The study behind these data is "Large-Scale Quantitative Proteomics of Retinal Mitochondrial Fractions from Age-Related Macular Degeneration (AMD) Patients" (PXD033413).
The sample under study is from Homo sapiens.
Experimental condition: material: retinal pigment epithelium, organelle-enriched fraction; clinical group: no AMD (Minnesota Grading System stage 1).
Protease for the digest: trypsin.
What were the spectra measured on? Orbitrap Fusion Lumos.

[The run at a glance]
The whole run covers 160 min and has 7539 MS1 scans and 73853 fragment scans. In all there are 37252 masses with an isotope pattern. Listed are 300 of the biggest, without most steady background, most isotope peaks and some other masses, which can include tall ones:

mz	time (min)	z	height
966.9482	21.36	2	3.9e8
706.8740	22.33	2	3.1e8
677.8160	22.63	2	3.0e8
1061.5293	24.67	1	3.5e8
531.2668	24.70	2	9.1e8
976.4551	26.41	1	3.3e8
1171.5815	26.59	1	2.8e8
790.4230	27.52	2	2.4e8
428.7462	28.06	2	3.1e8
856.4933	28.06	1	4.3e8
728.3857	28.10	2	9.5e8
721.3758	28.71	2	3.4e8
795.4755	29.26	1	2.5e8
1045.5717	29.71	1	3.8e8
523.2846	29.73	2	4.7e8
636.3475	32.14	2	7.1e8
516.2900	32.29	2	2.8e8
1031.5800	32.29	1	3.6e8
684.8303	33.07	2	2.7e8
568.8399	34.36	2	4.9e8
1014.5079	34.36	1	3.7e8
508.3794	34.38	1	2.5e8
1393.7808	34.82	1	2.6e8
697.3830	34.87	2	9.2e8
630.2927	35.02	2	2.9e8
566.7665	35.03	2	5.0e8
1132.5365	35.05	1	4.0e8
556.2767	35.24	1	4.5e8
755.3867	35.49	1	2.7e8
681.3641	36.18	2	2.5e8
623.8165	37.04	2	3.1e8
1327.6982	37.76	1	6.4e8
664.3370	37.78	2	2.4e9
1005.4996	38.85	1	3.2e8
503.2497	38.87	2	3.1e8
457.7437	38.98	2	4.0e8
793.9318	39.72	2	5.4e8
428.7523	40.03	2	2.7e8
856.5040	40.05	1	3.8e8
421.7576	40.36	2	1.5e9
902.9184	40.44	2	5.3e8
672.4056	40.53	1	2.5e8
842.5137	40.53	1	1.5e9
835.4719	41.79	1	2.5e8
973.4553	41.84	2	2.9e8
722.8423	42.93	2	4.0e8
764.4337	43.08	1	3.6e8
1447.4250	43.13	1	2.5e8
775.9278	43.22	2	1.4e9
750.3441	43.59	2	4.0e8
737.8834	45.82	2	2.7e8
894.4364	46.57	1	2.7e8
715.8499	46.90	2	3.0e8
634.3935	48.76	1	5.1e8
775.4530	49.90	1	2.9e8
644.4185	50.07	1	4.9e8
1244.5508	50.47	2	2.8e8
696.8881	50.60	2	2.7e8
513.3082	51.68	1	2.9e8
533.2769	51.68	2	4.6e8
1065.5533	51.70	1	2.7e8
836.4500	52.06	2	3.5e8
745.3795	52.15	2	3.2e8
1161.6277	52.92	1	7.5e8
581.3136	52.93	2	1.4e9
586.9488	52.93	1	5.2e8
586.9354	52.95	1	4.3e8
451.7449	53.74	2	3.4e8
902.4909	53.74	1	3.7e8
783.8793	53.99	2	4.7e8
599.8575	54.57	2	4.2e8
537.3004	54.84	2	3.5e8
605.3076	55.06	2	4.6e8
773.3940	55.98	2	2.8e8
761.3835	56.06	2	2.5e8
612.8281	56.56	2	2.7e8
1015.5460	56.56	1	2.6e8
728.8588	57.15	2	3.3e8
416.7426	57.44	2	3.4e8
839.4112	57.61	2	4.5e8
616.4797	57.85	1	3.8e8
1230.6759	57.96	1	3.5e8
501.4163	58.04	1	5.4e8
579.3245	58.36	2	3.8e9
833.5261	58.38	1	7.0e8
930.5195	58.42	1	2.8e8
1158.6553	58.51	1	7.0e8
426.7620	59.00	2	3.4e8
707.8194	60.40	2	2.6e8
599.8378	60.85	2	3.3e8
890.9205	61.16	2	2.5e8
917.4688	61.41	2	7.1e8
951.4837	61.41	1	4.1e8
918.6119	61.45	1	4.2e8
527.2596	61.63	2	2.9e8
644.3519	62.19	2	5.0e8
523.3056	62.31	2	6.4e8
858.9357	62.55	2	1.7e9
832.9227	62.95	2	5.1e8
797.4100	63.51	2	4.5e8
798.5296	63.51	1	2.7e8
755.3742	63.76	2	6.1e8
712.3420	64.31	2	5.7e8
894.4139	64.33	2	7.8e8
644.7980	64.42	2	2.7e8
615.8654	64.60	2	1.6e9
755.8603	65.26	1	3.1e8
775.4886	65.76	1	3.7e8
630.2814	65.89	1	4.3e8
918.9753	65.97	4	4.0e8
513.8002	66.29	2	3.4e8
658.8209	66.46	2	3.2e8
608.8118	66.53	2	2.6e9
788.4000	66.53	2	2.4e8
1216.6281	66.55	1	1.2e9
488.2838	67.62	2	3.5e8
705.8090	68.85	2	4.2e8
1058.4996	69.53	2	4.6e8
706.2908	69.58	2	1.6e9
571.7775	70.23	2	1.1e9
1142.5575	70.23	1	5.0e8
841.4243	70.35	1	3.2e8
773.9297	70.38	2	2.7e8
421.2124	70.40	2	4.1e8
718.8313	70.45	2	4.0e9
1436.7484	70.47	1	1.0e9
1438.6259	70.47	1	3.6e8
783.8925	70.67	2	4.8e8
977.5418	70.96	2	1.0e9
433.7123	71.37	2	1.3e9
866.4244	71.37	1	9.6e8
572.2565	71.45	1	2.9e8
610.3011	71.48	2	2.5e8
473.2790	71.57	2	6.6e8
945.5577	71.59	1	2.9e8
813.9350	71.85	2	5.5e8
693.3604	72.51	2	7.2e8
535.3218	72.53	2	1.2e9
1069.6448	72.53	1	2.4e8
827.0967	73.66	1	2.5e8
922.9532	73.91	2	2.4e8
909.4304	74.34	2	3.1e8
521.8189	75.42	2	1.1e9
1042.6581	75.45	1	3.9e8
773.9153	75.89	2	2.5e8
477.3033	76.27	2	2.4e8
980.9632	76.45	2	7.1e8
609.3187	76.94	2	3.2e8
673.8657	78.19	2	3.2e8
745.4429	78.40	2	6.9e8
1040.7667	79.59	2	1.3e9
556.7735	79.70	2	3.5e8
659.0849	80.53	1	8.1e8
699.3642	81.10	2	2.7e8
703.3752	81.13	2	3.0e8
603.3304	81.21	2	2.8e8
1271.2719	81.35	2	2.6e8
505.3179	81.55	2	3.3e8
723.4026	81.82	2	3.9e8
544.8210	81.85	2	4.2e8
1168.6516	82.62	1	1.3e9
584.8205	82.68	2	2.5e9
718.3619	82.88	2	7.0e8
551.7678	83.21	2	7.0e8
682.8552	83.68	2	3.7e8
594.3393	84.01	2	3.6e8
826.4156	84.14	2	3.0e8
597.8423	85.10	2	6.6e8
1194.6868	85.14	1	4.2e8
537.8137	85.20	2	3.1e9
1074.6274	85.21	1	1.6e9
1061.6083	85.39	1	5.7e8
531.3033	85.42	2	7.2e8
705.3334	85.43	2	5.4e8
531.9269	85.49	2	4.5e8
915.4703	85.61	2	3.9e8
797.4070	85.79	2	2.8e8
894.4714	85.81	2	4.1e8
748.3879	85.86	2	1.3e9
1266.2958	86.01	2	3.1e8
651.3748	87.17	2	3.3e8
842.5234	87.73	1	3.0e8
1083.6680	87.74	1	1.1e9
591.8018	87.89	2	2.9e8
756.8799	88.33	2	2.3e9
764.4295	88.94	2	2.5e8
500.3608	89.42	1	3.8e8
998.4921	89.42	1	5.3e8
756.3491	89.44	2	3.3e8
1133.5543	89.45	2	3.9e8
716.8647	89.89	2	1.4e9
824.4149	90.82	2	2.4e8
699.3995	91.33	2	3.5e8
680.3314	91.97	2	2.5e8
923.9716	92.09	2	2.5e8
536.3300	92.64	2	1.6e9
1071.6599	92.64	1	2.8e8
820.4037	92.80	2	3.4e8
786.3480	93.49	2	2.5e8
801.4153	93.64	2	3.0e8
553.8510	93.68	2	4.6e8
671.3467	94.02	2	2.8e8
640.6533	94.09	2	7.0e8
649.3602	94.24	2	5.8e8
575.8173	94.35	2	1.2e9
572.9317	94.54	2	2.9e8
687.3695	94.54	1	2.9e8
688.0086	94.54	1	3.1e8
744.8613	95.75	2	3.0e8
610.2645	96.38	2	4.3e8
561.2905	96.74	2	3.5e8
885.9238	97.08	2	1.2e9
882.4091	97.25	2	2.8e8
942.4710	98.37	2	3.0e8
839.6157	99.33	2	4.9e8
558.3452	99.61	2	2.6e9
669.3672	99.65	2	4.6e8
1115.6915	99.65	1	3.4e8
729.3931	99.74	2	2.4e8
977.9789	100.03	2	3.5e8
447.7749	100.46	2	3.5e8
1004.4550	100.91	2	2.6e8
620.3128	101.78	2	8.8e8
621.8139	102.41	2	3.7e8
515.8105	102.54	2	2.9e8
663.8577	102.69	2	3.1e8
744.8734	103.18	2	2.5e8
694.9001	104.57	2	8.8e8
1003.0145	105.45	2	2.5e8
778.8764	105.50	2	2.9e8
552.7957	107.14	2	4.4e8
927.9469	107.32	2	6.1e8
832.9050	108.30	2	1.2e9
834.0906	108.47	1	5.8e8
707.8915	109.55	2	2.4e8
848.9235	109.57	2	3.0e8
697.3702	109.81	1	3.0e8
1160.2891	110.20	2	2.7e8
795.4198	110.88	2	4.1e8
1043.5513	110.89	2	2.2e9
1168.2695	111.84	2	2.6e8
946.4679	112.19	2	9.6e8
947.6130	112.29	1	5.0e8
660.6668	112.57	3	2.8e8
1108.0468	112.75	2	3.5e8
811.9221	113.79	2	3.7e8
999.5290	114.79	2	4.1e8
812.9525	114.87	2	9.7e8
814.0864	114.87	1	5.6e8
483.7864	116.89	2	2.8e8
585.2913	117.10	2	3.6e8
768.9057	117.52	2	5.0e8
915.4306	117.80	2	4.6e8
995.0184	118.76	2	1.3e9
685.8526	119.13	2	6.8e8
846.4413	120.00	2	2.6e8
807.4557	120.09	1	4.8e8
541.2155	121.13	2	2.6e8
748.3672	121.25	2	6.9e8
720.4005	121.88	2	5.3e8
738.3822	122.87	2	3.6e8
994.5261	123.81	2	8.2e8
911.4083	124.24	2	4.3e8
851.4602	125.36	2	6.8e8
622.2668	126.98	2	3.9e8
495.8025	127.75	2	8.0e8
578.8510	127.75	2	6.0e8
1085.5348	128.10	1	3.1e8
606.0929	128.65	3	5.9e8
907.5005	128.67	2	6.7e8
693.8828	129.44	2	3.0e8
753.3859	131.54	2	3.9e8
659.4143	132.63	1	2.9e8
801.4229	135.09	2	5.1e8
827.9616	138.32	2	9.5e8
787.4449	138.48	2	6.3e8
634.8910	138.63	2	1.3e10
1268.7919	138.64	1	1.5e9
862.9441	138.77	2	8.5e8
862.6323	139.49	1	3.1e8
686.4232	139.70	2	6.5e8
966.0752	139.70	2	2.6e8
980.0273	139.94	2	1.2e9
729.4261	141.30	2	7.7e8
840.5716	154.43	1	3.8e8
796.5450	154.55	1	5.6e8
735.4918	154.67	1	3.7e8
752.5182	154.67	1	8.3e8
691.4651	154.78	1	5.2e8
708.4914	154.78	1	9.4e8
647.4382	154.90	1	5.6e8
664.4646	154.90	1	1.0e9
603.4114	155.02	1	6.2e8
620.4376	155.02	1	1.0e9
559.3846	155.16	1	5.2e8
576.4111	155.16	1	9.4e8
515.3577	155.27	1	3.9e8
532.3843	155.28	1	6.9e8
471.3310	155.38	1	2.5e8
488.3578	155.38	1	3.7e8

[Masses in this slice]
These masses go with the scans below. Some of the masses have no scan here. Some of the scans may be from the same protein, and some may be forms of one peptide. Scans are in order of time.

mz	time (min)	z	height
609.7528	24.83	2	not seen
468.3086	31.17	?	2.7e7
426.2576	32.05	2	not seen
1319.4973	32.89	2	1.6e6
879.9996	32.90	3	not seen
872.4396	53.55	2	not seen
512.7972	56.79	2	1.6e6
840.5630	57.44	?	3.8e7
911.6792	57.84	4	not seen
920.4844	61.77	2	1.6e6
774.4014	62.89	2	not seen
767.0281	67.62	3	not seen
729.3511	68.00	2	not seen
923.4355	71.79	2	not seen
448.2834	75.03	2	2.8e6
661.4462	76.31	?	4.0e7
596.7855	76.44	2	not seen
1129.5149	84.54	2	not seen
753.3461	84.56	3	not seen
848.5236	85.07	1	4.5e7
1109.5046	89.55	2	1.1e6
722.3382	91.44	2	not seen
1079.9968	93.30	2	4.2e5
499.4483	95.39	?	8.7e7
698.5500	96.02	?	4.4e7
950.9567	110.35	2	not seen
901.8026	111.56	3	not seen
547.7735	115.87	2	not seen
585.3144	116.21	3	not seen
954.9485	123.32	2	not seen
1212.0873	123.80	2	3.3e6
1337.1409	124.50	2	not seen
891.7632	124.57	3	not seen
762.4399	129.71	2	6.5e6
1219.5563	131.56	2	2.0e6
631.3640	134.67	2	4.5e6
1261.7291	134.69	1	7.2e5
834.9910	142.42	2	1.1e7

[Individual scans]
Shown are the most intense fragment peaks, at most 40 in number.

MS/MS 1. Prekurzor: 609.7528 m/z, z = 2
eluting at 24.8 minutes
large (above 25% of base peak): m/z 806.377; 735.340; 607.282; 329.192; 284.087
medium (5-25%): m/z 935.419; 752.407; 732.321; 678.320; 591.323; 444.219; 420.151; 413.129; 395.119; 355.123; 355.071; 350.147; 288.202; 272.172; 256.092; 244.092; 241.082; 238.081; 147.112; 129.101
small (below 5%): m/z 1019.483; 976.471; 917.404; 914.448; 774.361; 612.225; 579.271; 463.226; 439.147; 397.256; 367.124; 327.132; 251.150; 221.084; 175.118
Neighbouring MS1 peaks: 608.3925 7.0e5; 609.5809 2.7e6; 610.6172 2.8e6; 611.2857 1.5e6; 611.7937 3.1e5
What each peak is: 175.118 [y1 +R], 272.172 [y2 +P], 329.192 [y3 +G], 444.219 [y4 +D], 607.282 [y5 +Y], 678.320 [y6 +A], 735.340 [y7 +G], 806.377 [y8 +A], 935.419 [y9 +E], 284.087 [b3 +D[Dehydrated]GE], 413.129 [b4 +E], 612.225 [b7 +AGA], 917.404 [y9-H2O], 395.119 [b4-H2O], 256.092 [a3]
Candidates:
- D[Dehydrated]GEEAGAYDGPR	leaning
- DGE[Dehydrated]EAGAYDGPR	doubtful
Localization is not certain.
Protein: Protein disulfide-isomerase A3 (PDIA3, P30101)

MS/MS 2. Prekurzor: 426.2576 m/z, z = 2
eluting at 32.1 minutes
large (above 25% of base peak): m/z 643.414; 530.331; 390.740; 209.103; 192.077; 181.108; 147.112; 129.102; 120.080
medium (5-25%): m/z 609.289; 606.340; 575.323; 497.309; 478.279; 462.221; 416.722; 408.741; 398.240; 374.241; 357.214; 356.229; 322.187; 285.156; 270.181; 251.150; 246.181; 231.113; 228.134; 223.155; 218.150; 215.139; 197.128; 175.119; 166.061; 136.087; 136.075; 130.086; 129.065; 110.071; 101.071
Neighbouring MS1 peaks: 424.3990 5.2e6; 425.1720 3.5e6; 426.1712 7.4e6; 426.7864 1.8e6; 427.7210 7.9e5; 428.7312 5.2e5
What each peak is: 147.112 [y1 +K], 246.181 [y2 +V], 606.340 [b7], 129.102 [y1-H2O], 130.086 [y1-NH3], 110.071 [H immonium]
Candidates:
- GIAHGAVVK	leaning
Protein: Zinc finger protein 644 (ZNF644, Q9H582), if the peptide is right

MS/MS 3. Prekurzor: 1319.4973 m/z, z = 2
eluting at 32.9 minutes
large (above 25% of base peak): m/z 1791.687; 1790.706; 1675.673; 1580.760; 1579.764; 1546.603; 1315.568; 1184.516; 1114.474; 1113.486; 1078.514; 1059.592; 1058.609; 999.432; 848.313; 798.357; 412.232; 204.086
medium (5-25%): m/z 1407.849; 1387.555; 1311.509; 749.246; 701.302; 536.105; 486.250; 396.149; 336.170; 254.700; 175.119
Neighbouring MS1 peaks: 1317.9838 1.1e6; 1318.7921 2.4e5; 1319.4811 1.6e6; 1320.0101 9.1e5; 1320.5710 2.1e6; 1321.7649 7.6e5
What each peak is: 412.232 [y4], 701.302 [y6 +C[Carbamidomethyl]E], 798.357 [y7 +P], 999.432 [y9 +SN], 1113.486 [y10 +N], 1184.516 [y11 +A], 1315.568 [y12 +M], 1546.603 [y14 +C[Carbamidomethyl]A], 1675.673 [y15 +E], 1790.706 [y16 +D], 749.246 [b7], 848.313 [b8 +V]
Candidates:
- GADC[Carbamidomethyl]TEDVDEC[Carbamidomethyl]AMANSNPC[Carbamidomethyl]EHAGK	fairly confident
Protein: Neurogenic locus notch homolog protein 2 (NOTCH2, Q04721)

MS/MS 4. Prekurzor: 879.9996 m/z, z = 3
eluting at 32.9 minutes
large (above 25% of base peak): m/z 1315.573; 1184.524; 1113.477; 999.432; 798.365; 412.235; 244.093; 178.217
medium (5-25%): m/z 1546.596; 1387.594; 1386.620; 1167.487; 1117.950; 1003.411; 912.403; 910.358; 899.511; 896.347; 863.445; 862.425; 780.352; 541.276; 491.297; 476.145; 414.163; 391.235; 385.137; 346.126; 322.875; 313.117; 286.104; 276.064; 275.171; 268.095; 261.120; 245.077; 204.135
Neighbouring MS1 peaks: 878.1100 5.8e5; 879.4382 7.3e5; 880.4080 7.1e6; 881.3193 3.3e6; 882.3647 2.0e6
Same neutral mass as scan 3, at another charge and at about the same time. Shared peaks include that scan's y4, y7, y9, y10, y11, y12 and y14.
What each peak is: 204.135 [y2 +GK], 275.171 [y3 +A], 412.235 [y4 +H], 541.276 [y5 +E], 798.365 [y7 +PC[Carbamidomethyl]], 912.403 [y8 +N], 999.432 [y9 +S], 1113.477 [y10 +N], 1184.524 [y11 +A], 1315.573 [y12 +M], 1386.620 [y13 +A], 1546.596 [y14 +C[Carbamidomethyl]], 1117.950 [y20(2+)], 244.093 [b3 +GAD], 780.352 [y7-H2O], 1167.487 [y11-NH3], 245.077 [ED internal], 346.126 [TED internal], 476.145 [DEC[Carbamidomethyl]A internal]
Candidates:
- GADC[Carbamidomethyl]TEDVDEC[Carbamidomethyl]AMANSNPC[Carbamidomethyl]EHAGK	confident
Protein: Neurogenic locus notch homolog protein 2 (NOTCH2, Q04721)

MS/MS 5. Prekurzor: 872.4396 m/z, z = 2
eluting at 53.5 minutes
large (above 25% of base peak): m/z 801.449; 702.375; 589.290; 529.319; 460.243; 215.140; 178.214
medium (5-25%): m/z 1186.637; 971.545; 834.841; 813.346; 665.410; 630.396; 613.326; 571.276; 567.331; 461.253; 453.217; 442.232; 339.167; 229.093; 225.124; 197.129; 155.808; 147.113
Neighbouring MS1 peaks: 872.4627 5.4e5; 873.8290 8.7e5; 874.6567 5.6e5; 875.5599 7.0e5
What each peak is: 147.113 [y1 +K], 460.243 [y4 +PSE], 589.290 [y5 +E], 702.375 [y6 +I], 801.449 [y7 +V], 971.545 [y9 +GI], 1186.637 [y11 +TN], 442.232 [y4-H2O], 571.276 [y5-H2O], 225.124 [b2-H2O], 339.167 [b3-H2O], 453.217 [b4-H2O], 813.346 [b8-NH3], 215.140 [a2], 229.093 [NN internal]
Candidates:
- ELNNSTNGIVIEPSEK	fairly confident
Protein: BTB/POZ domain-containing protein KCTD2 (KCTD2, Q14681)

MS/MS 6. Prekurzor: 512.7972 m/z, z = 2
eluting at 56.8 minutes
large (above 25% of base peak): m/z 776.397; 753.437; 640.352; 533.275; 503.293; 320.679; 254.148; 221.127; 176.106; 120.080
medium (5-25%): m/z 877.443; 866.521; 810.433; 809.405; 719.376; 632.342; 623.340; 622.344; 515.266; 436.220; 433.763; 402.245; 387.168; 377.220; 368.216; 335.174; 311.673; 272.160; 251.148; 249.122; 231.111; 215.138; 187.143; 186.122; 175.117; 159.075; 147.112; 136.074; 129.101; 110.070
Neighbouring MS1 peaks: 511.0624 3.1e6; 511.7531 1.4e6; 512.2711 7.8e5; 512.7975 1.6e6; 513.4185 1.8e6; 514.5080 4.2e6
What each peak is: 175.117 [y1 +R], 402.245 [y3 +NL], 503.293 [y4 +T], 640.352 [y5 +H], 320.679 [y5(2+)], 753.437 [y6 +L], 377.220 [y6(2+)], 866.521 [y7 +L], 433.763 [y7(2+)], 159.075 [b2 +GT], 272.160 [b3 +L], 622.344 [y5-H2O], 311.673 [y5-H2O(2+)], 368.216 [y6-H2O(2+)], 254.148 [b3-H2O], 719.376 [b7-H2O], 187.143 [TL-CO internal], 215.138 [TL internal], 251.148 [LH internal], 110.070 [H immonium]
Candidates:
- GTLLHTNLR	confident
Protein: Neurogenic locus notch homolog protein 2 (NOTCH2, Q04721)

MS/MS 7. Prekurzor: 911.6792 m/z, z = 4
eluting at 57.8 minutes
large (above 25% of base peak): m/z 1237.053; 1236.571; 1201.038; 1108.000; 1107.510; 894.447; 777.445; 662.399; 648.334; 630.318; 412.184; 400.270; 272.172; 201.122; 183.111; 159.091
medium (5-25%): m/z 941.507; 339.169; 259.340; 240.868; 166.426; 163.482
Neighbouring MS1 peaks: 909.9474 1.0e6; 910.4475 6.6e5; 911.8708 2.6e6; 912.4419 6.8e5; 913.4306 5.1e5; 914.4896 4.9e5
What each peak is: 272.172 [y2 +PR], 400.270 [y3 +K], 662.399 [y5 +YV], 1108.000 [y17(2+)], 1201.038 [y18(2+) +W], 1236.571 [y19(2+) +A], 648.334 [b5], 339.169 [b3-H2O], 630.318 [b5-H2O], 201.122 [a2], 412.184 [PNAE internal], 159.091 [W immonium]
Candidates:
- EVQKYPNAELAWC[Carbamidomethyl]QEEHKN[Deamidated]QGYYDYVKPR	tentative
- EVQKYPNAELAWC[Carbamidomethyl]QEEHKNQ[Deamidated]GYYDYVKPR	doubtful
- EVQKYPNAELAWC[Carbamidomethyl]Q[Deamidated]EEHKNQGYYDYVKPR	doubtful
- EVQKYPNAELAWC[Carbamidomethyl]QEEHKNQGYYDYVKPR selected as M+1	doubtful
Protein: 2-oxoglutarate dehydrogenase complex component E1 (OGDH, Q02218)

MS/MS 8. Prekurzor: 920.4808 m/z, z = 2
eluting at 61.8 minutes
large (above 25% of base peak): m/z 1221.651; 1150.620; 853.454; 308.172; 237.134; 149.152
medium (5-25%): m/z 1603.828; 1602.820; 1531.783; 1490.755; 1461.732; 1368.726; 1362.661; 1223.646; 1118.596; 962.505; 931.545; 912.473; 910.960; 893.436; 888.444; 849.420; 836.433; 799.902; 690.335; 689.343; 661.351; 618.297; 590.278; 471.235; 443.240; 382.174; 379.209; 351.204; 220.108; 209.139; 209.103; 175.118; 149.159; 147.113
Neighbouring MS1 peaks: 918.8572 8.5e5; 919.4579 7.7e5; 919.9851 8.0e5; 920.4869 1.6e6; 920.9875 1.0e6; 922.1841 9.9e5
What each peak is: no ion series assigned
Candidates: unassigned
Seems to contain ions of: VHAYFAPVTPPPSVGGSR (2+, m/z 919.98): 175.118 [y1], 237.134 [b2], 308.172 [b3], 471.235 [b4], 689.343 [b6], 853.454 [y9], 1150.620 [y12], 1221.651 [y13], 1368.726 [y14], 1531.783 [y15], 1602.820 [y16]

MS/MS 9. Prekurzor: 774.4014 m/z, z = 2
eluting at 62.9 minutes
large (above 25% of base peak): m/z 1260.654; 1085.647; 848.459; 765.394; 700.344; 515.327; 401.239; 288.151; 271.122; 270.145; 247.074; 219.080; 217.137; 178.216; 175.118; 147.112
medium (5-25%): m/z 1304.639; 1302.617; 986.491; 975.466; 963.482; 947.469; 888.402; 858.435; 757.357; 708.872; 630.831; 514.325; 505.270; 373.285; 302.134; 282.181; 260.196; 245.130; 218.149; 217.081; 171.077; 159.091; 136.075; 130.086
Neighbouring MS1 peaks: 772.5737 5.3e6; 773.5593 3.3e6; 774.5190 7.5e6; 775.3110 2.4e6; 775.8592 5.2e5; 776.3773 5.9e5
What each peak is: 175.118 [y1 +R], 848.459 [y8], 963.482 [y9 +D], 1260.654 [y12 +PSL], 630.831 [y12(2+)], 708.872 [y13(2+) +R], 288.151 [b2 +MR], 700.344 [b6], 975.466 [b9 +AGF], 271.122 [b2-NH3], 947.469 [a9], 765.394 [prec-H2O(2+)]
Candidates:
- MRPSLDAGFPTVTR	fairly confident
Protein: SH3 and multiple ankyrin repeat domains protein 2 (SHANK2, Q9UPX8)

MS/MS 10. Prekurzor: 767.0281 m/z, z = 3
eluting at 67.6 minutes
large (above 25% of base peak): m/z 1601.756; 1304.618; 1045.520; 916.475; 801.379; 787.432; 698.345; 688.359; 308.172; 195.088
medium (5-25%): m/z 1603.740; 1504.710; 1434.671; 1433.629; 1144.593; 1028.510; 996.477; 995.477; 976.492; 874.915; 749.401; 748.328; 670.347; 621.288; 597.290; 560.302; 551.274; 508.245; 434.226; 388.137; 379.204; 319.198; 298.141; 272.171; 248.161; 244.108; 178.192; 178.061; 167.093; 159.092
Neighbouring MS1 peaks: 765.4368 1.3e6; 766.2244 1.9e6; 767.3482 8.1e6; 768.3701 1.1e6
What each peak is: 272.171 [y2 +PR], 560.302 [y4 +C[Carbamidomethyl]K], 688.359 [y5 +Q], 787.432 [y6 +V], 916.475 [y7 +E], 1045.520 [y8 +E], 1144.593 [y9 +V], 1304.618 [y10 +C[Carbamidomethyl]], 1504.710 [y12 +AE], 1601.756 [y13 +P], 801.379 [y13(2+)], 874.915 [y14(2+) +F], 996.477 [y16(2+) +GW], 195.088 [b2 +GH], 308.172 [b3 +I], 551.274 [b5 +GW], 698.345 [b6 +F], 995.477 [b9 +PAE], 1028.510 [y8-NH3], 167.093 [a2], 670.347 [a6], 244.108 [GW internal], 298.141 [PAE internal], 159.092 [W immonium]
Candidates:
- GHIGWFPAEC[Carbamidomethyl]VEEVQC[Carbamidomethyl]KPR	confident
Protein: SH3 and multiple ankyrin repeat domains protein 2 (SHANK2, Q9UPX8)

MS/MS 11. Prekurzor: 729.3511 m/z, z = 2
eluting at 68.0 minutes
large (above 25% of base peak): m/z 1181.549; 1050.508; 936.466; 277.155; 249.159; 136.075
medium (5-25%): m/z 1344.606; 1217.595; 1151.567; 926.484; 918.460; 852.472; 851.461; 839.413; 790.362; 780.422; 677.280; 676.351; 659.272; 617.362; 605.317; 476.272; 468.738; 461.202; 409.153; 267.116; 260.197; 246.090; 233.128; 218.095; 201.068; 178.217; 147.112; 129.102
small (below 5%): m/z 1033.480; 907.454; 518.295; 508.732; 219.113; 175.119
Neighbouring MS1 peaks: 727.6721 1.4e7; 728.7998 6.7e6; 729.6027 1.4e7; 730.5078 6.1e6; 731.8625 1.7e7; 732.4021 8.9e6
What each peak is: 147.112 [y1 +K], 260.197 [y2 +L], 476.272 [y4 +SE], 605.317 [y5 +E], 676.351 [y6 +A], 839.413 [y7 +Y], 936.466 [y8 +P], 468.738 [y8(2+)], 1050.508 [y9 +N], 1181.549 [y10 +M], 1344.606 [y11 +Y], 277.155 [b2 +LY], 129.102 [y1-H2O], 918.460 [y8-H2O], 1033.480 [y9-NH3], 249.159 [a2], 218.095 [MN-CO internal], 246.090 [MN internal], 409.153 [YMN internal], 461.202 [PYAE internal], 677.280 [PYAESE internal], 136.075 [Y immonium]
Candidates:
- LYMNPYAESELK	confident
Protein: Intermembrane lipid transfer protein VPS13C (VPS13C, Q709C8)
Likely also present: TPLDQHTLQGDQAYVETIR (3+, m/z 729.03): 175.119 [y1], 518.295 [y4], 617.362 [y5], 780.422 [y6], 851.461 [y7], 1151.567 [y10]

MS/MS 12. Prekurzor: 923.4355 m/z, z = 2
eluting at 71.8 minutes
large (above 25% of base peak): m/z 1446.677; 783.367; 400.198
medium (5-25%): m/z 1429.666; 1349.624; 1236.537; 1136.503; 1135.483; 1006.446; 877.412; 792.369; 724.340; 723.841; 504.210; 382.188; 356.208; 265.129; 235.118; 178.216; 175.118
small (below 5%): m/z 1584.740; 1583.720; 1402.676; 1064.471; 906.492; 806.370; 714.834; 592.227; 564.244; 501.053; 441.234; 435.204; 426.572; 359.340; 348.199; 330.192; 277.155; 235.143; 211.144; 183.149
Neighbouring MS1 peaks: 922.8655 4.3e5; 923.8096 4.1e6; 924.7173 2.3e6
What each peak is: 175.118 [y1 +R], 435.204 [y3 +ME], 564.244 [y4 +E], 806.370 [y6 +IE], 877.412 [y7 +A], 1006.446 [y8 +E], 1135.483 [y9 +E], 1236.537 [y10 +T], 1349.624 [y11 +L], 1446.677 [y12 +P], 723.841 [y12(2+)], 1583.720 [y13 +H], 792.369 [y13(2+)], 400.198 [b3 +YVH], 714.834 [y12-H2O(2+)], 783.367 [y13-H2O(2+)], 382.188 [b3-H2O], 235.143 [a2], 183.149 [PL-CO internal], 211.144 [PL internal], 235.118 [HP internal], 441.234 [PLTE internal], 724.340 [y12(2+)+i]
Candidates:
- YVHPLTEEAIEEMER	confident
Protein: Ferrochelatase, mitochondrial (FECH, P22830)

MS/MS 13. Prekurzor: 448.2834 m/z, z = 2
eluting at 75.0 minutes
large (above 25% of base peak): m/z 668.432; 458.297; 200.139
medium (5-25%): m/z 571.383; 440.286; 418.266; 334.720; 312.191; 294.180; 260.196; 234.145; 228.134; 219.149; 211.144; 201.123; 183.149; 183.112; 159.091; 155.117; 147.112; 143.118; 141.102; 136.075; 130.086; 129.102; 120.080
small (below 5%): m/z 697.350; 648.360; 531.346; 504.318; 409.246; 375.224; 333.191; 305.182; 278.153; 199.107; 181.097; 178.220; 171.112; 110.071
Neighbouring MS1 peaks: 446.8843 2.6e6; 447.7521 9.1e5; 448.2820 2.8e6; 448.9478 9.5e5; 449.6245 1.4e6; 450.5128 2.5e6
What each peak is: 147.112 [y1 +K], 260.196 [y2 +L], 458.297 [y4 +PT], 571.383 [y5 +I], 668.432 [y6 +P], 334.720 [y6(2+)], 228.134 [b2 +NI], 129.102 [y1-H2O], 130.086 [y1-NH3], 440.286 [y4-H2O], 200.139 [a2], 171.112 [PT-CO internal], 181.097 [PT-H2O internal], 183.149 [IP-CO internal], 199.107 [PT internal], 211.144 [IP internal], 294.180 [IPT-H2O internal], 312.191 [IPT internal], 409.246 [PIPT internal]
Candidates:
- NIPIPTLK	confident
Protein: Tropomodulin-1 (TMOD1, P28289) (or a close relative)
Likely also present: DLKPENLLLASK (3+, m/z 447.60): 234.145 [y2], 305.182 [y3], 418.266 [y4], 531.346 [y5], 697.350 [b6]

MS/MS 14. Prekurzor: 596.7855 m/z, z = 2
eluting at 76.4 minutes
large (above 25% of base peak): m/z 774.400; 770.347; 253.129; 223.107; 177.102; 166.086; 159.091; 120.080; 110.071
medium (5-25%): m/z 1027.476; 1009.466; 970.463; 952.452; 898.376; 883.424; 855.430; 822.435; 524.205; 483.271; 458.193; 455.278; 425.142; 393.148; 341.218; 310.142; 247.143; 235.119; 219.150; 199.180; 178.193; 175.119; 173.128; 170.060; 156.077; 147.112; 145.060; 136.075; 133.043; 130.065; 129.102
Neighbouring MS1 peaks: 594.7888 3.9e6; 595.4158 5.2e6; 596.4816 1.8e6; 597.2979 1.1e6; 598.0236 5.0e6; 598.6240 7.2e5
What each peak is: no ion series assigned
Candidates: no confident match

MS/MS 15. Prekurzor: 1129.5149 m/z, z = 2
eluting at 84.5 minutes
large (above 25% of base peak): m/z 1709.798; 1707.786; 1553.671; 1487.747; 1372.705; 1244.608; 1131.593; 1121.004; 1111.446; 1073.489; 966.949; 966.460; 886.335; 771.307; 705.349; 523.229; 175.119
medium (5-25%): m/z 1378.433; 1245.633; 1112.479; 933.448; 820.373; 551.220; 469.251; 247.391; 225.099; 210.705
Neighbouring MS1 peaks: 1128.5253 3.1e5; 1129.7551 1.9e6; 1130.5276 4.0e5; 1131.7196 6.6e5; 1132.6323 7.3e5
What each peak is: 175.119 [y1 +R], 705.349 [y5], 820.373 [y6 +D], 933.448 [y7 +L], 1244.608 [y10 +DPV], 1372.705 [y11 +K], 1487.747 [y12 +D], 1707.786 [y14 +GY], 966.460 [y16(2+) +SH], 551.220 [b5], 771.307 [b7 +GY], 886.335 [b8 +D], 1553.671 [b14], 1111.446 [b10-H2O], 523.229 [a5], 1121.004 [prec-NH3(2+)], 225.099 [SH internal]
Candidates:
- NPDSHGYDKDPVLDVWNMR	confident
Protein: NADH dehydrogenase [ubiquinone] 1 beta subcomplex subunit 11, mitochondrial (NDUFB11, Q9NX14)

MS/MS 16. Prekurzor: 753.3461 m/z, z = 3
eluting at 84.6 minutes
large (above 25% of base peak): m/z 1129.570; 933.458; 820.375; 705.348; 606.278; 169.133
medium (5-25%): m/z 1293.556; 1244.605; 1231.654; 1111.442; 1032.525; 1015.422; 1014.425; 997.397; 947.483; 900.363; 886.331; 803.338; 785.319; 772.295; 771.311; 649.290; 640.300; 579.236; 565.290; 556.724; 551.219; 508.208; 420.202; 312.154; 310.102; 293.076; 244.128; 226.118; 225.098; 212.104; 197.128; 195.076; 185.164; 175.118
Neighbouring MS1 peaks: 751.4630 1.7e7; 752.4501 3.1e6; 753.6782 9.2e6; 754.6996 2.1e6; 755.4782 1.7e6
The same neutral mass as scan 15, in a different charge state and at about the same time. Recurring here: that scan's b5, b8, y1, y5, y6, y7 and y10.
What each peak is: 175.118 [y1 +R], 420.202 [y3 +NM], 606.278 [y4 +W], 705.348 [y5 +V], 820.375 [y6 +D], 933.458 [y7 +L], 1032.525 [y8 +V], 1129.570 [y9 +P], 565.290 [y9(2+)], 1244.605 [y10 +D], 212.104 [b2 +NP], 551.219 [b5 +DSH], 886.331 [b8 +GYD], 1014.425 [b9 +K], 195.076 [b2-NH3], 310.102 [b3-NH3], 997.397 [b9-NH3], 1111.442 [b10-H2O], 169.133 [PV-CO internal], 197.128 [PV internal], 225.098 [SH internal], 244.128 [DK internal], 312.154 [DPV internal]
Candidates:
- NPDSHGYDKDPVLDVWNMR	confident
Protein: NADH dehydrogenase [ubiquinone] 1 beta subcomplex subunit 11, mitochondrial (NDUFB11, Q9NX14)

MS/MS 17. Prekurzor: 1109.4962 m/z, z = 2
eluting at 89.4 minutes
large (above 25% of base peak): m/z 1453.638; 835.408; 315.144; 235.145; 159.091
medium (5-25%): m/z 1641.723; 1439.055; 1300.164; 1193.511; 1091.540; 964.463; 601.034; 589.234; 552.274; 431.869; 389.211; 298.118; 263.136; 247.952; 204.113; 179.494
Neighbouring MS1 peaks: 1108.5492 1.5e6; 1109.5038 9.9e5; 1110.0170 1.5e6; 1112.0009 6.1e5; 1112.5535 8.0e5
What each peak is: 389.211 [y3 +NQK], 552.274 [y4 +Y], 835.408 [y6 +PW], 964.463 [y7 +E], 1193.511 [y9 +ND], 1453.638 [y11 +PY], 1641.723 [y13 +ST], 263.136 [b2 +YV], 235.145 [a2], 315.144 [WQ internal], 159.091 [W immonium]
Candidates:
- YVWQSTPYNDEPWYNQK	confident
Protein: Phospholipid-transporting ATPase IG (ATP11C, Q8NB49)

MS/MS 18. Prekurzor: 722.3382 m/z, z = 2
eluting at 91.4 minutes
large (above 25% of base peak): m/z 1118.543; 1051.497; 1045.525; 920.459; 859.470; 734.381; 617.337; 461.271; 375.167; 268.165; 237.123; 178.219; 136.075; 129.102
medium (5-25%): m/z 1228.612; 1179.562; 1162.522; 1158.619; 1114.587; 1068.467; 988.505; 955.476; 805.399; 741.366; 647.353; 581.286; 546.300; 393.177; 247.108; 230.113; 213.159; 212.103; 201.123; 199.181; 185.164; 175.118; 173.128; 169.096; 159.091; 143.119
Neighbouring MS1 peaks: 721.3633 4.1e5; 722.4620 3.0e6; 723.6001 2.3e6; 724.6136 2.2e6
What each peak is: 461.271 [y4], 647.353 [y5 +W], 734.381 [y6 +S], 920.459 [y7 +W], 1051.497 [y8 +M], 1179.562 [y9 +Q], 393.177 [b3 +YTQ], 129.102 [y1-H2O], 1162.522 [y9-NH3], 247.108 [b2-H2O], 375.167 [b3-H2O], 237.123 [a2], 212.103 [TQ-H2O internal], 230.113 [TQ internal], 136.075 [Y immonium], 159.091 [W immonium]
Candidates:
- YTQMWSWSNIK	confident
Protein: Intermembrane lipid transfer protein VPS13C (VPS13C, Q709C8)

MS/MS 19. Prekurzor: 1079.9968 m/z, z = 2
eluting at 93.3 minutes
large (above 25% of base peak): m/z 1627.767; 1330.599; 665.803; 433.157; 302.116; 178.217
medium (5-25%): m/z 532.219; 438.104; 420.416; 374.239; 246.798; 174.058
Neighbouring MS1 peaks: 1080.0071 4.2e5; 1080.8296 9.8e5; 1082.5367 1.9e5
What each peak is: 1330.599 [y12], 665.803 [y12(2+)], 1627.767 [y15 +PSL], 174.058 [b1 +[Acetyl]-M], 302.116 [b2 +Q], 433.157 [b3 +M], 532.219 [b4 +V]
Candidates:
- [Acetyl]-MQMVPSLPPASEC[Carbamidomethyl]AGEEKR	fairly confident
Protein: Phospholipid-transporting ATPase IG (ATP11C, Q8NB49)

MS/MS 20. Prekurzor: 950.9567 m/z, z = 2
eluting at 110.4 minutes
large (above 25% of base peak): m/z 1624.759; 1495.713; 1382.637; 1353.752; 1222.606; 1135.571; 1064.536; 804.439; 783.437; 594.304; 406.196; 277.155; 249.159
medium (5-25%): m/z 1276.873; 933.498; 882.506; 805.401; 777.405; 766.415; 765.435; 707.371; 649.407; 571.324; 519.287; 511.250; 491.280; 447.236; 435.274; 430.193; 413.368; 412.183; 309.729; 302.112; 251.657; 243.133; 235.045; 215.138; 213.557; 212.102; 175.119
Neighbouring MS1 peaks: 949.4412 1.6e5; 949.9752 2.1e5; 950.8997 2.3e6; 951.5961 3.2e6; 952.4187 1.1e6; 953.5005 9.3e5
What each peak is: 175.119 [y1 +R], 435.274 [y3 +FL], 649.407 [y5 +TL], 1064.536 [y9], 1135.571 [y10 +A], 1222.606 [y11 +S], 1382.637 [y12 +C[Carbamidomethyl]], 1495.713 [y13 +I], 1624.759 [y14 +E], 277.155 [b2 +YL], 406.196 [b3 +E], 519.287 [b4 +I], 249.159 [a2], 215.138 [TL internal], 243.133 [LE internal]
Candidates:
- YLEIC[Carbamidomethyl]SADGQDTLFLR	confident
Protein: Alpha-1-syntrophin (SNTA1, Q13424)

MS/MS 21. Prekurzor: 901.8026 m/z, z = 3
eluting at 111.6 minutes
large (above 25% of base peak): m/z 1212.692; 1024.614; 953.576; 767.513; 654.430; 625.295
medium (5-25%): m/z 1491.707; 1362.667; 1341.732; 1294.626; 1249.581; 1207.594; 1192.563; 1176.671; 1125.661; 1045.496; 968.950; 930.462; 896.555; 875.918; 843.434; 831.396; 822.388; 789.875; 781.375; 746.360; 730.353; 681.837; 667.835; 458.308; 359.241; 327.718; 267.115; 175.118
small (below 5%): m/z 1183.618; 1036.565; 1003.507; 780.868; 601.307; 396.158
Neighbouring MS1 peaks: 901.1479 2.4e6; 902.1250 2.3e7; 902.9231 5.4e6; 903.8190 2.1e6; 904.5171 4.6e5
What each peak is: 175.118 [y1 +R], 359.241 [y3 +AI], 458.308 [y4 +V], 654.430 [y6 +PV], 327.718 [y6(2+)], 767.513 [y7 +I], 896.555 [y8 +E], 953.576 [y9 +G], 1024.614 [y10 +A], 1125.661 [y11 +T], 1212.692 [y12 +S], 1341.732 [y13 +E], 601.307 [b5], 730.353 [b6 +E], 843.434 [b7 +L], 930.462 [b8 +S], 1045.496 [b9 +D], 1192.563 [b10 +F], 1249.581 [b11 +G], 625.295 [b11(2+)], 1362.667 [b12 +L], 681.837 [b12(2+)], 1491.707 [b13 +E], 746.360 [b13(2+)], 789.875 [b14(2+) +S], 875.918 [b16(2+) +TA], 968.950 [b18(2+) +GE], 780.868 [b14-H2O(2+)], 831.396 [b15-H2O(2+)], 781.375 [b14-H2O(2+)+i]
Candidates:
- KTFSHELSDFGLESTAGEIPVVAIR	confident
Protein: Protein disulfide-isomerase A3 (PDIA3, P30101)
Likely also present: YMTISGFQIEETIDR (2+, m/z 901.93): 396.158 [b3], 1003.507 [y8], 1207.594 [y10], 1294.626 [y11]

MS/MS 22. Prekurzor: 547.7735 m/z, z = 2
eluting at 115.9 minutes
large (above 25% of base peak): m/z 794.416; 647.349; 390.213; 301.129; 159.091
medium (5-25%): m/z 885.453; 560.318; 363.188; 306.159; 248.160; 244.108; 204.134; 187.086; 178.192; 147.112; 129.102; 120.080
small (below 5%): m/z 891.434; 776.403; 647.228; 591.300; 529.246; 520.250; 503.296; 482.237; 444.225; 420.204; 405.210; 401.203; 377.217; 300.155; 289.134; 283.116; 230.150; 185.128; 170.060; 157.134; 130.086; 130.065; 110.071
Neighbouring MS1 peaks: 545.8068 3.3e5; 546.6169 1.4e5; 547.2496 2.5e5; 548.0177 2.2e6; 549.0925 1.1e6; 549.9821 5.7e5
What each peak is: 147.112 [y1 +K], 204.134 [y2 +G], 390.213 [y3 +W], 503.296 [y4 +L], 560.318 [y5 +G], 647.349 [y6 +S], 794.416 [y7 +F], 301.129 [b3 +GGW], 129.102 [y1-H2O], 130.086 [y1-NH3], 776.403 [y7-H2O], 482.237 [y8-NH3(2+)], 283.116 [b3-H2O], 244.108 [GW internal], 405.210 [FSGL internal], 444.225 [SGLW internal], 120.080 [F immonium], 159.091 [W immonium]
Candidates:
- GGWFSGLWGK	confident
Protein: Intermembrane lipid transfer protein VPS13C (VPS13C, Q709C8)

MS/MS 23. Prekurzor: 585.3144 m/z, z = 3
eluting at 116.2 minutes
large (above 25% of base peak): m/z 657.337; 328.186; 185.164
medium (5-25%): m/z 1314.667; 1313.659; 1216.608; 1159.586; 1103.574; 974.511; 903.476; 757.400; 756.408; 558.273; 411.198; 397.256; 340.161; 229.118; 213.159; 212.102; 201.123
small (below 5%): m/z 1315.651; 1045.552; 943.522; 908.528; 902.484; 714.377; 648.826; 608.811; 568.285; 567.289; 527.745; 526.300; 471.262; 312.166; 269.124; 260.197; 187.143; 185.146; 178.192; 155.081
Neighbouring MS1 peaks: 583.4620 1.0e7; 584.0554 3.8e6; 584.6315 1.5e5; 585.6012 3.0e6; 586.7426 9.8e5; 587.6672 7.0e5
What each peak is: 260.197 [y2 +LK], 397.256 [y3 +H], 526.300 [y4 +E], 657.337 [y5 +M], 756.408 [y6 +V], 903.476 [y7 +F], 974.511 [y8 +A], 1045.552 [y9 +A], 1159.586 [y11 +GG], 1216.608 [y12 +G], 608.811 [y12(2+)], 1313.659 [y13 +P], 213.159 [b2 +VI], 328.186 [b3 +D], 648.826 [y13-NH3(2+)], 185.164 [a2], 155.081 [PG internal], 201.123 [ID-CO internal], 212.102 [PGG internal], 229.118 [ID internal], 269.124 [PGGG internal], 340.161 [PGGGA internal], 411.198 [PGGGAA internal], 1314.667 [y13+i]
Candidates:
- VIDLPGGGAAFVMEHLK	confident
Protein: Fructosamine-3-kinase (FN3K, Q9H479)

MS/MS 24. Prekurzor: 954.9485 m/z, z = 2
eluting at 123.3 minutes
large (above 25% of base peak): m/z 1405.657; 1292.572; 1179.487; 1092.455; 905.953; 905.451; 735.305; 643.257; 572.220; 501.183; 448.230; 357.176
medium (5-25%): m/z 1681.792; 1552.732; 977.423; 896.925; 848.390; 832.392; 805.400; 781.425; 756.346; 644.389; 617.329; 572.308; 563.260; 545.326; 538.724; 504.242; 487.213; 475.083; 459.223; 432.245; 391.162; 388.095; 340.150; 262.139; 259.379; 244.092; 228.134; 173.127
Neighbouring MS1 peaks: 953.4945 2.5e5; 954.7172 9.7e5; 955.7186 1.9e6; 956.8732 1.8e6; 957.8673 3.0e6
What each peak is: 448.230 [y3 +SWR], 563.260 [y4 +D], 735.305 [y6 +GD], 848.390 [y7 +I], 977.423 [y8 +E], 1092.455 [y9 +D], 1179.487 [y10 +S], 1292.572 [y11 +L], 1405.657 [y12 +L], 1552.732 [y13 +F], 228.134 [b2 +LN], 357.176 [b3 +E], 504.242 [b4 +F], 617.329 [b5 +L], 340.150 [b3-NH3], 487.213 [b4-NH3], 244.092 [NE internal], 391.162 [NEF internal]
Candidates:
- LNEFLLSDEIGDDSWR	confident
Protein: ATP-binding cassette sub-family C member 9 (ABCC9, O60706)

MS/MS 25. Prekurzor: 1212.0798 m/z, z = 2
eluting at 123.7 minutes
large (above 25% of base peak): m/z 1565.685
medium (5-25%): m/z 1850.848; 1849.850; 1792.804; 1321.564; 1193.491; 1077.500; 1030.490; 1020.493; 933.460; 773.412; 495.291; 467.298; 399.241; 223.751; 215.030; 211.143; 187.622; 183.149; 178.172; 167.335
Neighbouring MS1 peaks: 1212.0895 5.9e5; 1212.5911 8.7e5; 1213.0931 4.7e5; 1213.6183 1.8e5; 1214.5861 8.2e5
What each peak is: 773.412 [y7], 933.460 [y8 +C[Carbamidomethyl]], 1020.493 [y9 +S], 1077.500 [y10 +G], 1321.564 [y12 +ED], 1565.685 [y14 +PF], 1792.804 [y17 +GGL], 1849.850 [y18 +G], 1030.490 [y20(2+) +PL], 183.149 [PL-CO internal], 211.143 [PL internal], 495.291 [PLGGGL internal], 1850.848 [y18+i]
Candidates:
- LSYPLGGGLPFEDGSC[Carbamidomethyl]GPETLTR	fairly confident
Protein: WD repeat-containing protein 81 (WDR81, Q562E7)

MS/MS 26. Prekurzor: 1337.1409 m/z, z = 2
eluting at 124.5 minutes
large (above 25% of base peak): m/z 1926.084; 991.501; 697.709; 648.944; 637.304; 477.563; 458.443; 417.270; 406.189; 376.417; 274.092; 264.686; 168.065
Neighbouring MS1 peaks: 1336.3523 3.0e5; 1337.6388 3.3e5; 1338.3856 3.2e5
What each peak is: 991.501 [y8], 637.304 [b5]
Candidates:
- [Acetyl]-MNHIVQTFSPVNSGQPPNYEMLK	tentative
Protein: Interferon-induced transmembrane protein 2 (IFITM2, Q01629), if the peptide is right

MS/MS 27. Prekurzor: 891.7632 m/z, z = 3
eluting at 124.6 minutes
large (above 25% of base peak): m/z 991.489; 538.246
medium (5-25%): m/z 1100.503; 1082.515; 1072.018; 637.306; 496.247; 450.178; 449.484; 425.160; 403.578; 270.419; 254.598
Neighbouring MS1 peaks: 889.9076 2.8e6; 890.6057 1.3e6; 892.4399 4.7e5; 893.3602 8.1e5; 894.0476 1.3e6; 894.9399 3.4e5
What each peak is: 991.489 [y8], 496.247 [y8(2+)], 425.160 [b3 +[Acetyl]-MNH], 538.246 [b4 +I], 637.306 [b5 +V], 1100.503 [b9], 1082.515 [b9-H2O]
Candidates:
- [Acetyl]-MNHIVQTFSPVNSGQPPNYEMLK	tentative
Protein: Interferon-induced transmembrane protein 2 (IFITM2, Q01629), if the peptide is right

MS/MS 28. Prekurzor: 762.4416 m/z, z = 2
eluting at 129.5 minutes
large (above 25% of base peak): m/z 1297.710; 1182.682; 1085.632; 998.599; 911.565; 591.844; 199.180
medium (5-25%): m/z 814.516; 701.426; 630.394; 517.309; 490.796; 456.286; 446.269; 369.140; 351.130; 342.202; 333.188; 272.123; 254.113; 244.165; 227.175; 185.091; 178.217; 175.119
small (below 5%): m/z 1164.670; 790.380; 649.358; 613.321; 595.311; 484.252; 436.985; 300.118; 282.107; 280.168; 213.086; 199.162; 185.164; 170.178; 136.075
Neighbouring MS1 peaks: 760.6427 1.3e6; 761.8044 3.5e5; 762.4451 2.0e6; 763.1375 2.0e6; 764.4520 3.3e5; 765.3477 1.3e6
What each peak is: 175.119 [y1 +R], 333.188 [y3 +SA], 446.269 [y4 +L], 517.309 [y5 +A], 630.394 [y6 +L], 701.426 [y7 +A], 814.516 [y8 +L], 911.565 [y9 +P], 456.286 [y9(2+)], 998.599 [y10 +S], 1085.632 [y11 +S], 1182.682 [y12 +P], 591.844 [y12(2+)], 1297.710 [y13 +D], 649.358 [y13(2+)], 227.175 [b2 +LL], 342.202 [b3 +D], 613.321 [b6 +PSS], 490.796 [y10-H2O(2+)], 1164.670 [y12-H2O], 595.311 [b6-H2O], 199.180 [a2], 185.091 [PS internal], 213.086 [DP internal], 254.113 [PSS-H2O internal], 272.123 [PSS internal], 282.107 [DPS-H2O internal], 300.118 [DPS internal]
Candidates:
- LLDPSSPLALALSAR	confident
Protein: SH3 and multiple ankyrin repeat domains protein 2 (SHANK2, Q9UPX8)

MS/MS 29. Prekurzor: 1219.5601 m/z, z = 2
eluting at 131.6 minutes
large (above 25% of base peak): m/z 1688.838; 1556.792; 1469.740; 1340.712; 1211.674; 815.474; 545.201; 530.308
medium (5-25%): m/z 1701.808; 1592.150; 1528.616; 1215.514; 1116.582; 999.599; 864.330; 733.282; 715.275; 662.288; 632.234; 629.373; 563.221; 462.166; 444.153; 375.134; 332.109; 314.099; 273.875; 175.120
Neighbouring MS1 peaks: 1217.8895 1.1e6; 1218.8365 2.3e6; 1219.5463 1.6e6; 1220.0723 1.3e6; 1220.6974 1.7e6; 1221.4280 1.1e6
What each peak is: 175.120 [y1 +R], 530.308 [y4 +NQL], 629.373 [y5 +V], 815.474 [y7 +SV], 999.599 [y9 +AL], 1211.674 [y11 +PD], 1340.712 [y12 +E], 1556.792 [y14 +SE], 375.134 [b3 +[Acetyl]-MNS], 462.166 [b4 +S], 563.221 [b5 +T], 444.153 [b4-H2O], 545.201 [b5-H2O], 632.234 [b6-H2O], 733.282 [b7-H2O], 864.330 [b8-H2O]
Candidates:
- [Acetyl]-MNSSTSTMSEEPDALSVVNQLR	confident
Protein: Armadillo repeat-containing protein 1 (ARMC1, Q9NVT9)

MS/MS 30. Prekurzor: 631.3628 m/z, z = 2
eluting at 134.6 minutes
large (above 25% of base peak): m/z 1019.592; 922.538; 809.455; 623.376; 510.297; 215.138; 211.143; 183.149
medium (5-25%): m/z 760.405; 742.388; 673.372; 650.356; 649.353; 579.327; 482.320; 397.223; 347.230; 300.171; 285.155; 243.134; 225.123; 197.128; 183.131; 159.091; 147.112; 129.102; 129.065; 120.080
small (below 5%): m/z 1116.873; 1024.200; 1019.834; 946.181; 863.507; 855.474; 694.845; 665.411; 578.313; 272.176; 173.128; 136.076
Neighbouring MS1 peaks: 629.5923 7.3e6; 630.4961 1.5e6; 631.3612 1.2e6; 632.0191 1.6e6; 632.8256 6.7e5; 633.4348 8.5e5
What each peak is: 147.112 [y1 +K], 347.230 [y3 +SL], 510.297 [y4 +Y], 623.376 [y5 +I], 809.455 [y6 +W], 922.538 [y7 +L], 1019.592 [y8 +P], 243.134 [b2 +EI], 129.102 [y1-H2O], 225.123 [b2-H2O], 215.138 [a2], 183.149 [IP-CO internal], 211.143 [IP internal], 272.176 [LW-CO internal], 300.171 [LW internal], 397.223 [PLW internal], 673.372 [PLWIY internal], 760.405 [PLWIYS internal], 136.076 [Y immonium], 159.091 [W immonium]
Candidates:
- EIPLWIYSLK	confident
Protein: Volume-regulated anion channel subunit LRRC8A (LRRC8A, Q8IWT6)

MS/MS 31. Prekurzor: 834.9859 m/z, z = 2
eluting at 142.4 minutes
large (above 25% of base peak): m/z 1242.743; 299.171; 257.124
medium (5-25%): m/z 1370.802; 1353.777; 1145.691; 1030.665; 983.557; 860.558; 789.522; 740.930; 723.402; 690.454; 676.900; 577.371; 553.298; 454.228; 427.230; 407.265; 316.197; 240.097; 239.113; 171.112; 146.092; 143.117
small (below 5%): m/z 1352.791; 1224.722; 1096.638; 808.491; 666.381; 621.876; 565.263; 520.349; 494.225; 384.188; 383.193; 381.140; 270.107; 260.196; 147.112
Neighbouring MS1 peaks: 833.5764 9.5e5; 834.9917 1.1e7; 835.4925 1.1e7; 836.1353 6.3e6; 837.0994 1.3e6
What each peak is: 147.112 [y1 +K], 260.196 [y2 +L], 407.265 [y3 +F], 520.349 [y4 +I], 577.371 [y5 +G], 690.454 [y6 +L], 789.522 [y7 +V], 860.558 [y8 +A], 1030.665 [y10 +GL], 1145.691 [y11 +D], 1242.743 [y12 +P], 621.876 [y12(2+)], 1370.802 [y13 +Q], 171.112 [b2 +AV], 299.171 [b3 +Q], 427.230 [b4 +Q], 1352.791 [y13-H2O], 1353.777 [y13-NH3], 676.900 [y13-H2O(2+)], 740.930 [y14-H2O(2+)], 143.117 [a2], 257.124 [QQ internal], 270.107 [PDG internal], 383.193 [PDGL internal], 454.228 [PDGLA internal], 553.298 [PDGLAV internal]
Candidates:
- AVQQPDGLAVLGIFLK	confident
Protein: Carbonic anhydrase 2 (CA2, P00918)

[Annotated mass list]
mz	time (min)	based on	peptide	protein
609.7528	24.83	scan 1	D[Dehydrated]GEEAGAYDGPR (site uncertain)	PDIA3
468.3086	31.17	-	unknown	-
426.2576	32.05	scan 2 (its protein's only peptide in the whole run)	GIAHGAVVK (uncertain)	ZNF644, if the peptide is right (rests on one peptide)
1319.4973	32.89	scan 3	GADC[Carbamidomethyl]TEDVDEC[Carbamidomethyl]AMANSNPC[Carbamidomethyl]EHAGK	NOTCH2
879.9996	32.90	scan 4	GADC[Carbamidomethyl]TEDVDEC[Carbamidomethyl]AMANSNPC[Carbamidomethyl]EHAGK	NOTCH2
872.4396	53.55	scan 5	ELNNSTNGIVIEPSEK	KCTD2
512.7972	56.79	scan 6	GTLLHTNLR	NOTCH2
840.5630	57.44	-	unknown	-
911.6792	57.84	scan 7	EVQKYPNAELAWC[Carbamidomethyl]QEEHKN[Deamidated]QGYYDYVKPR (modification uncertain)	OGDH
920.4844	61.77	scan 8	unknown	-
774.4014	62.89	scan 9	MRPSLDAGFPTVTR	SHANK2
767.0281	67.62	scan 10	GHIGWFPAEC[Carbamidomethyl]VEEVQC[Carbamidomethyl]KPR	SHANK2
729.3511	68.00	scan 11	LYMNPYAESELK	VPS13C
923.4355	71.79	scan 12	YVHPLTEEAIEEMER	FECH
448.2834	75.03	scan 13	NIPIPTLK	TMOD1 (or a close relative)
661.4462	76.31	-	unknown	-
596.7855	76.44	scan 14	unknown	-
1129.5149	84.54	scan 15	NPDSHGYDKDPVLDVWNMR	NDUFB11
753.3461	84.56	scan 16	NPDSHGYDKDPVLDVWNMR	NDUFB11
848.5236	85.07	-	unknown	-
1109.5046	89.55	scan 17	YVWQSTPYNDEPWYNQK	ATP11C
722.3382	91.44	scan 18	YTQMWSWSNIK	VPS13C
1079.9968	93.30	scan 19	[Acetyl]-MQMVPSLPPASEC[Carbamidomethyl]AGEEKR	ATP11C
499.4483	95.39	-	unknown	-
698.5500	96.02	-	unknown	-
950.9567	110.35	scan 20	YLEIC[Carbamidomethyl]SADGQDTLFLR	SNTA1
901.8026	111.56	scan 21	KTFSHELSDFGLESTAGEIPVVAIR	PDIA3
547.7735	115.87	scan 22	GGWFSGLWGK	VPS13C
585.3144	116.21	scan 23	VIDLPGGGAAFVMEHLK	FN3K
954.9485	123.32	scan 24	LNEFLLSDEIGDDSWR	ABCC9
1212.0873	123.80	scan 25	LSYPLGGGLPFEDGSC[Carbamidomethyl]GPETLTR	WDR81
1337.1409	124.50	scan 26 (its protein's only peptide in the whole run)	[Acetyl]-MNHIVQTFSPVNSGQPPNYEMLK (uncertain)	IFITM2, if the peptide is right (rests on one peptide)
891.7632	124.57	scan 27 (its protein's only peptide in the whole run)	[Acetyl]-MNHIVQTFSPVNSGQPPNYEMLK (uncertain)	IFITM2, if the peptide is right (rests on one peptide)
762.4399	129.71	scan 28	LLDPSSPLALALSAR	SHANK2
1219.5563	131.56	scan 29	[Acetyl]-MNSSTSTMSEEPDALSVVNQLR	ARMC1
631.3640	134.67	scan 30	EIPLWIYSLK	LRRC8A
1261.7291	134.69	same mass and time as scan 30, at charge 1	EIPLWIYSLK	LRRC8A
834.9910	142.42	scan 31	AVQQPDGLAVLGIFLK	CA2

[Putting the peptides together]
- Scans 1 and 21: 2 peptides of Protein disulfide-isomerase A3 (PDIA3, P30101). These scans cover residues 108-119 and 305-329 of its 505 residues.
- Scans 3, 4 and 6: 2 peptides of Neurogenic locus notch homolog protein 2 (NOTCH2, Q04721). These scans cover residues 409-432 and 1570-1578 of its 2471 residues.
- Scans 9, 10 and 28: 3 peptides of SH3 and multiple ankyrin repeat domains protein 2 (SHANK2, Q9UPX8). These scans cover residues 570-588, 1209-1223 and 1253-1266 of its 1849 residues.
- Scans 11, 18 and 22: 3 peptides of Intermembrane lipid transfer protein VPS13C (VPS13C, Q709C8). These scans cover residues 305-316, 389-399 and 471-480 of its 3753 residues.
- Scans 17 and 19: 2 peptides of Phospholipid-transporting ATPase IG (ATP11C, Q8NB49). These scans cover residues 1-19 and 314-330 of its 1132 residues.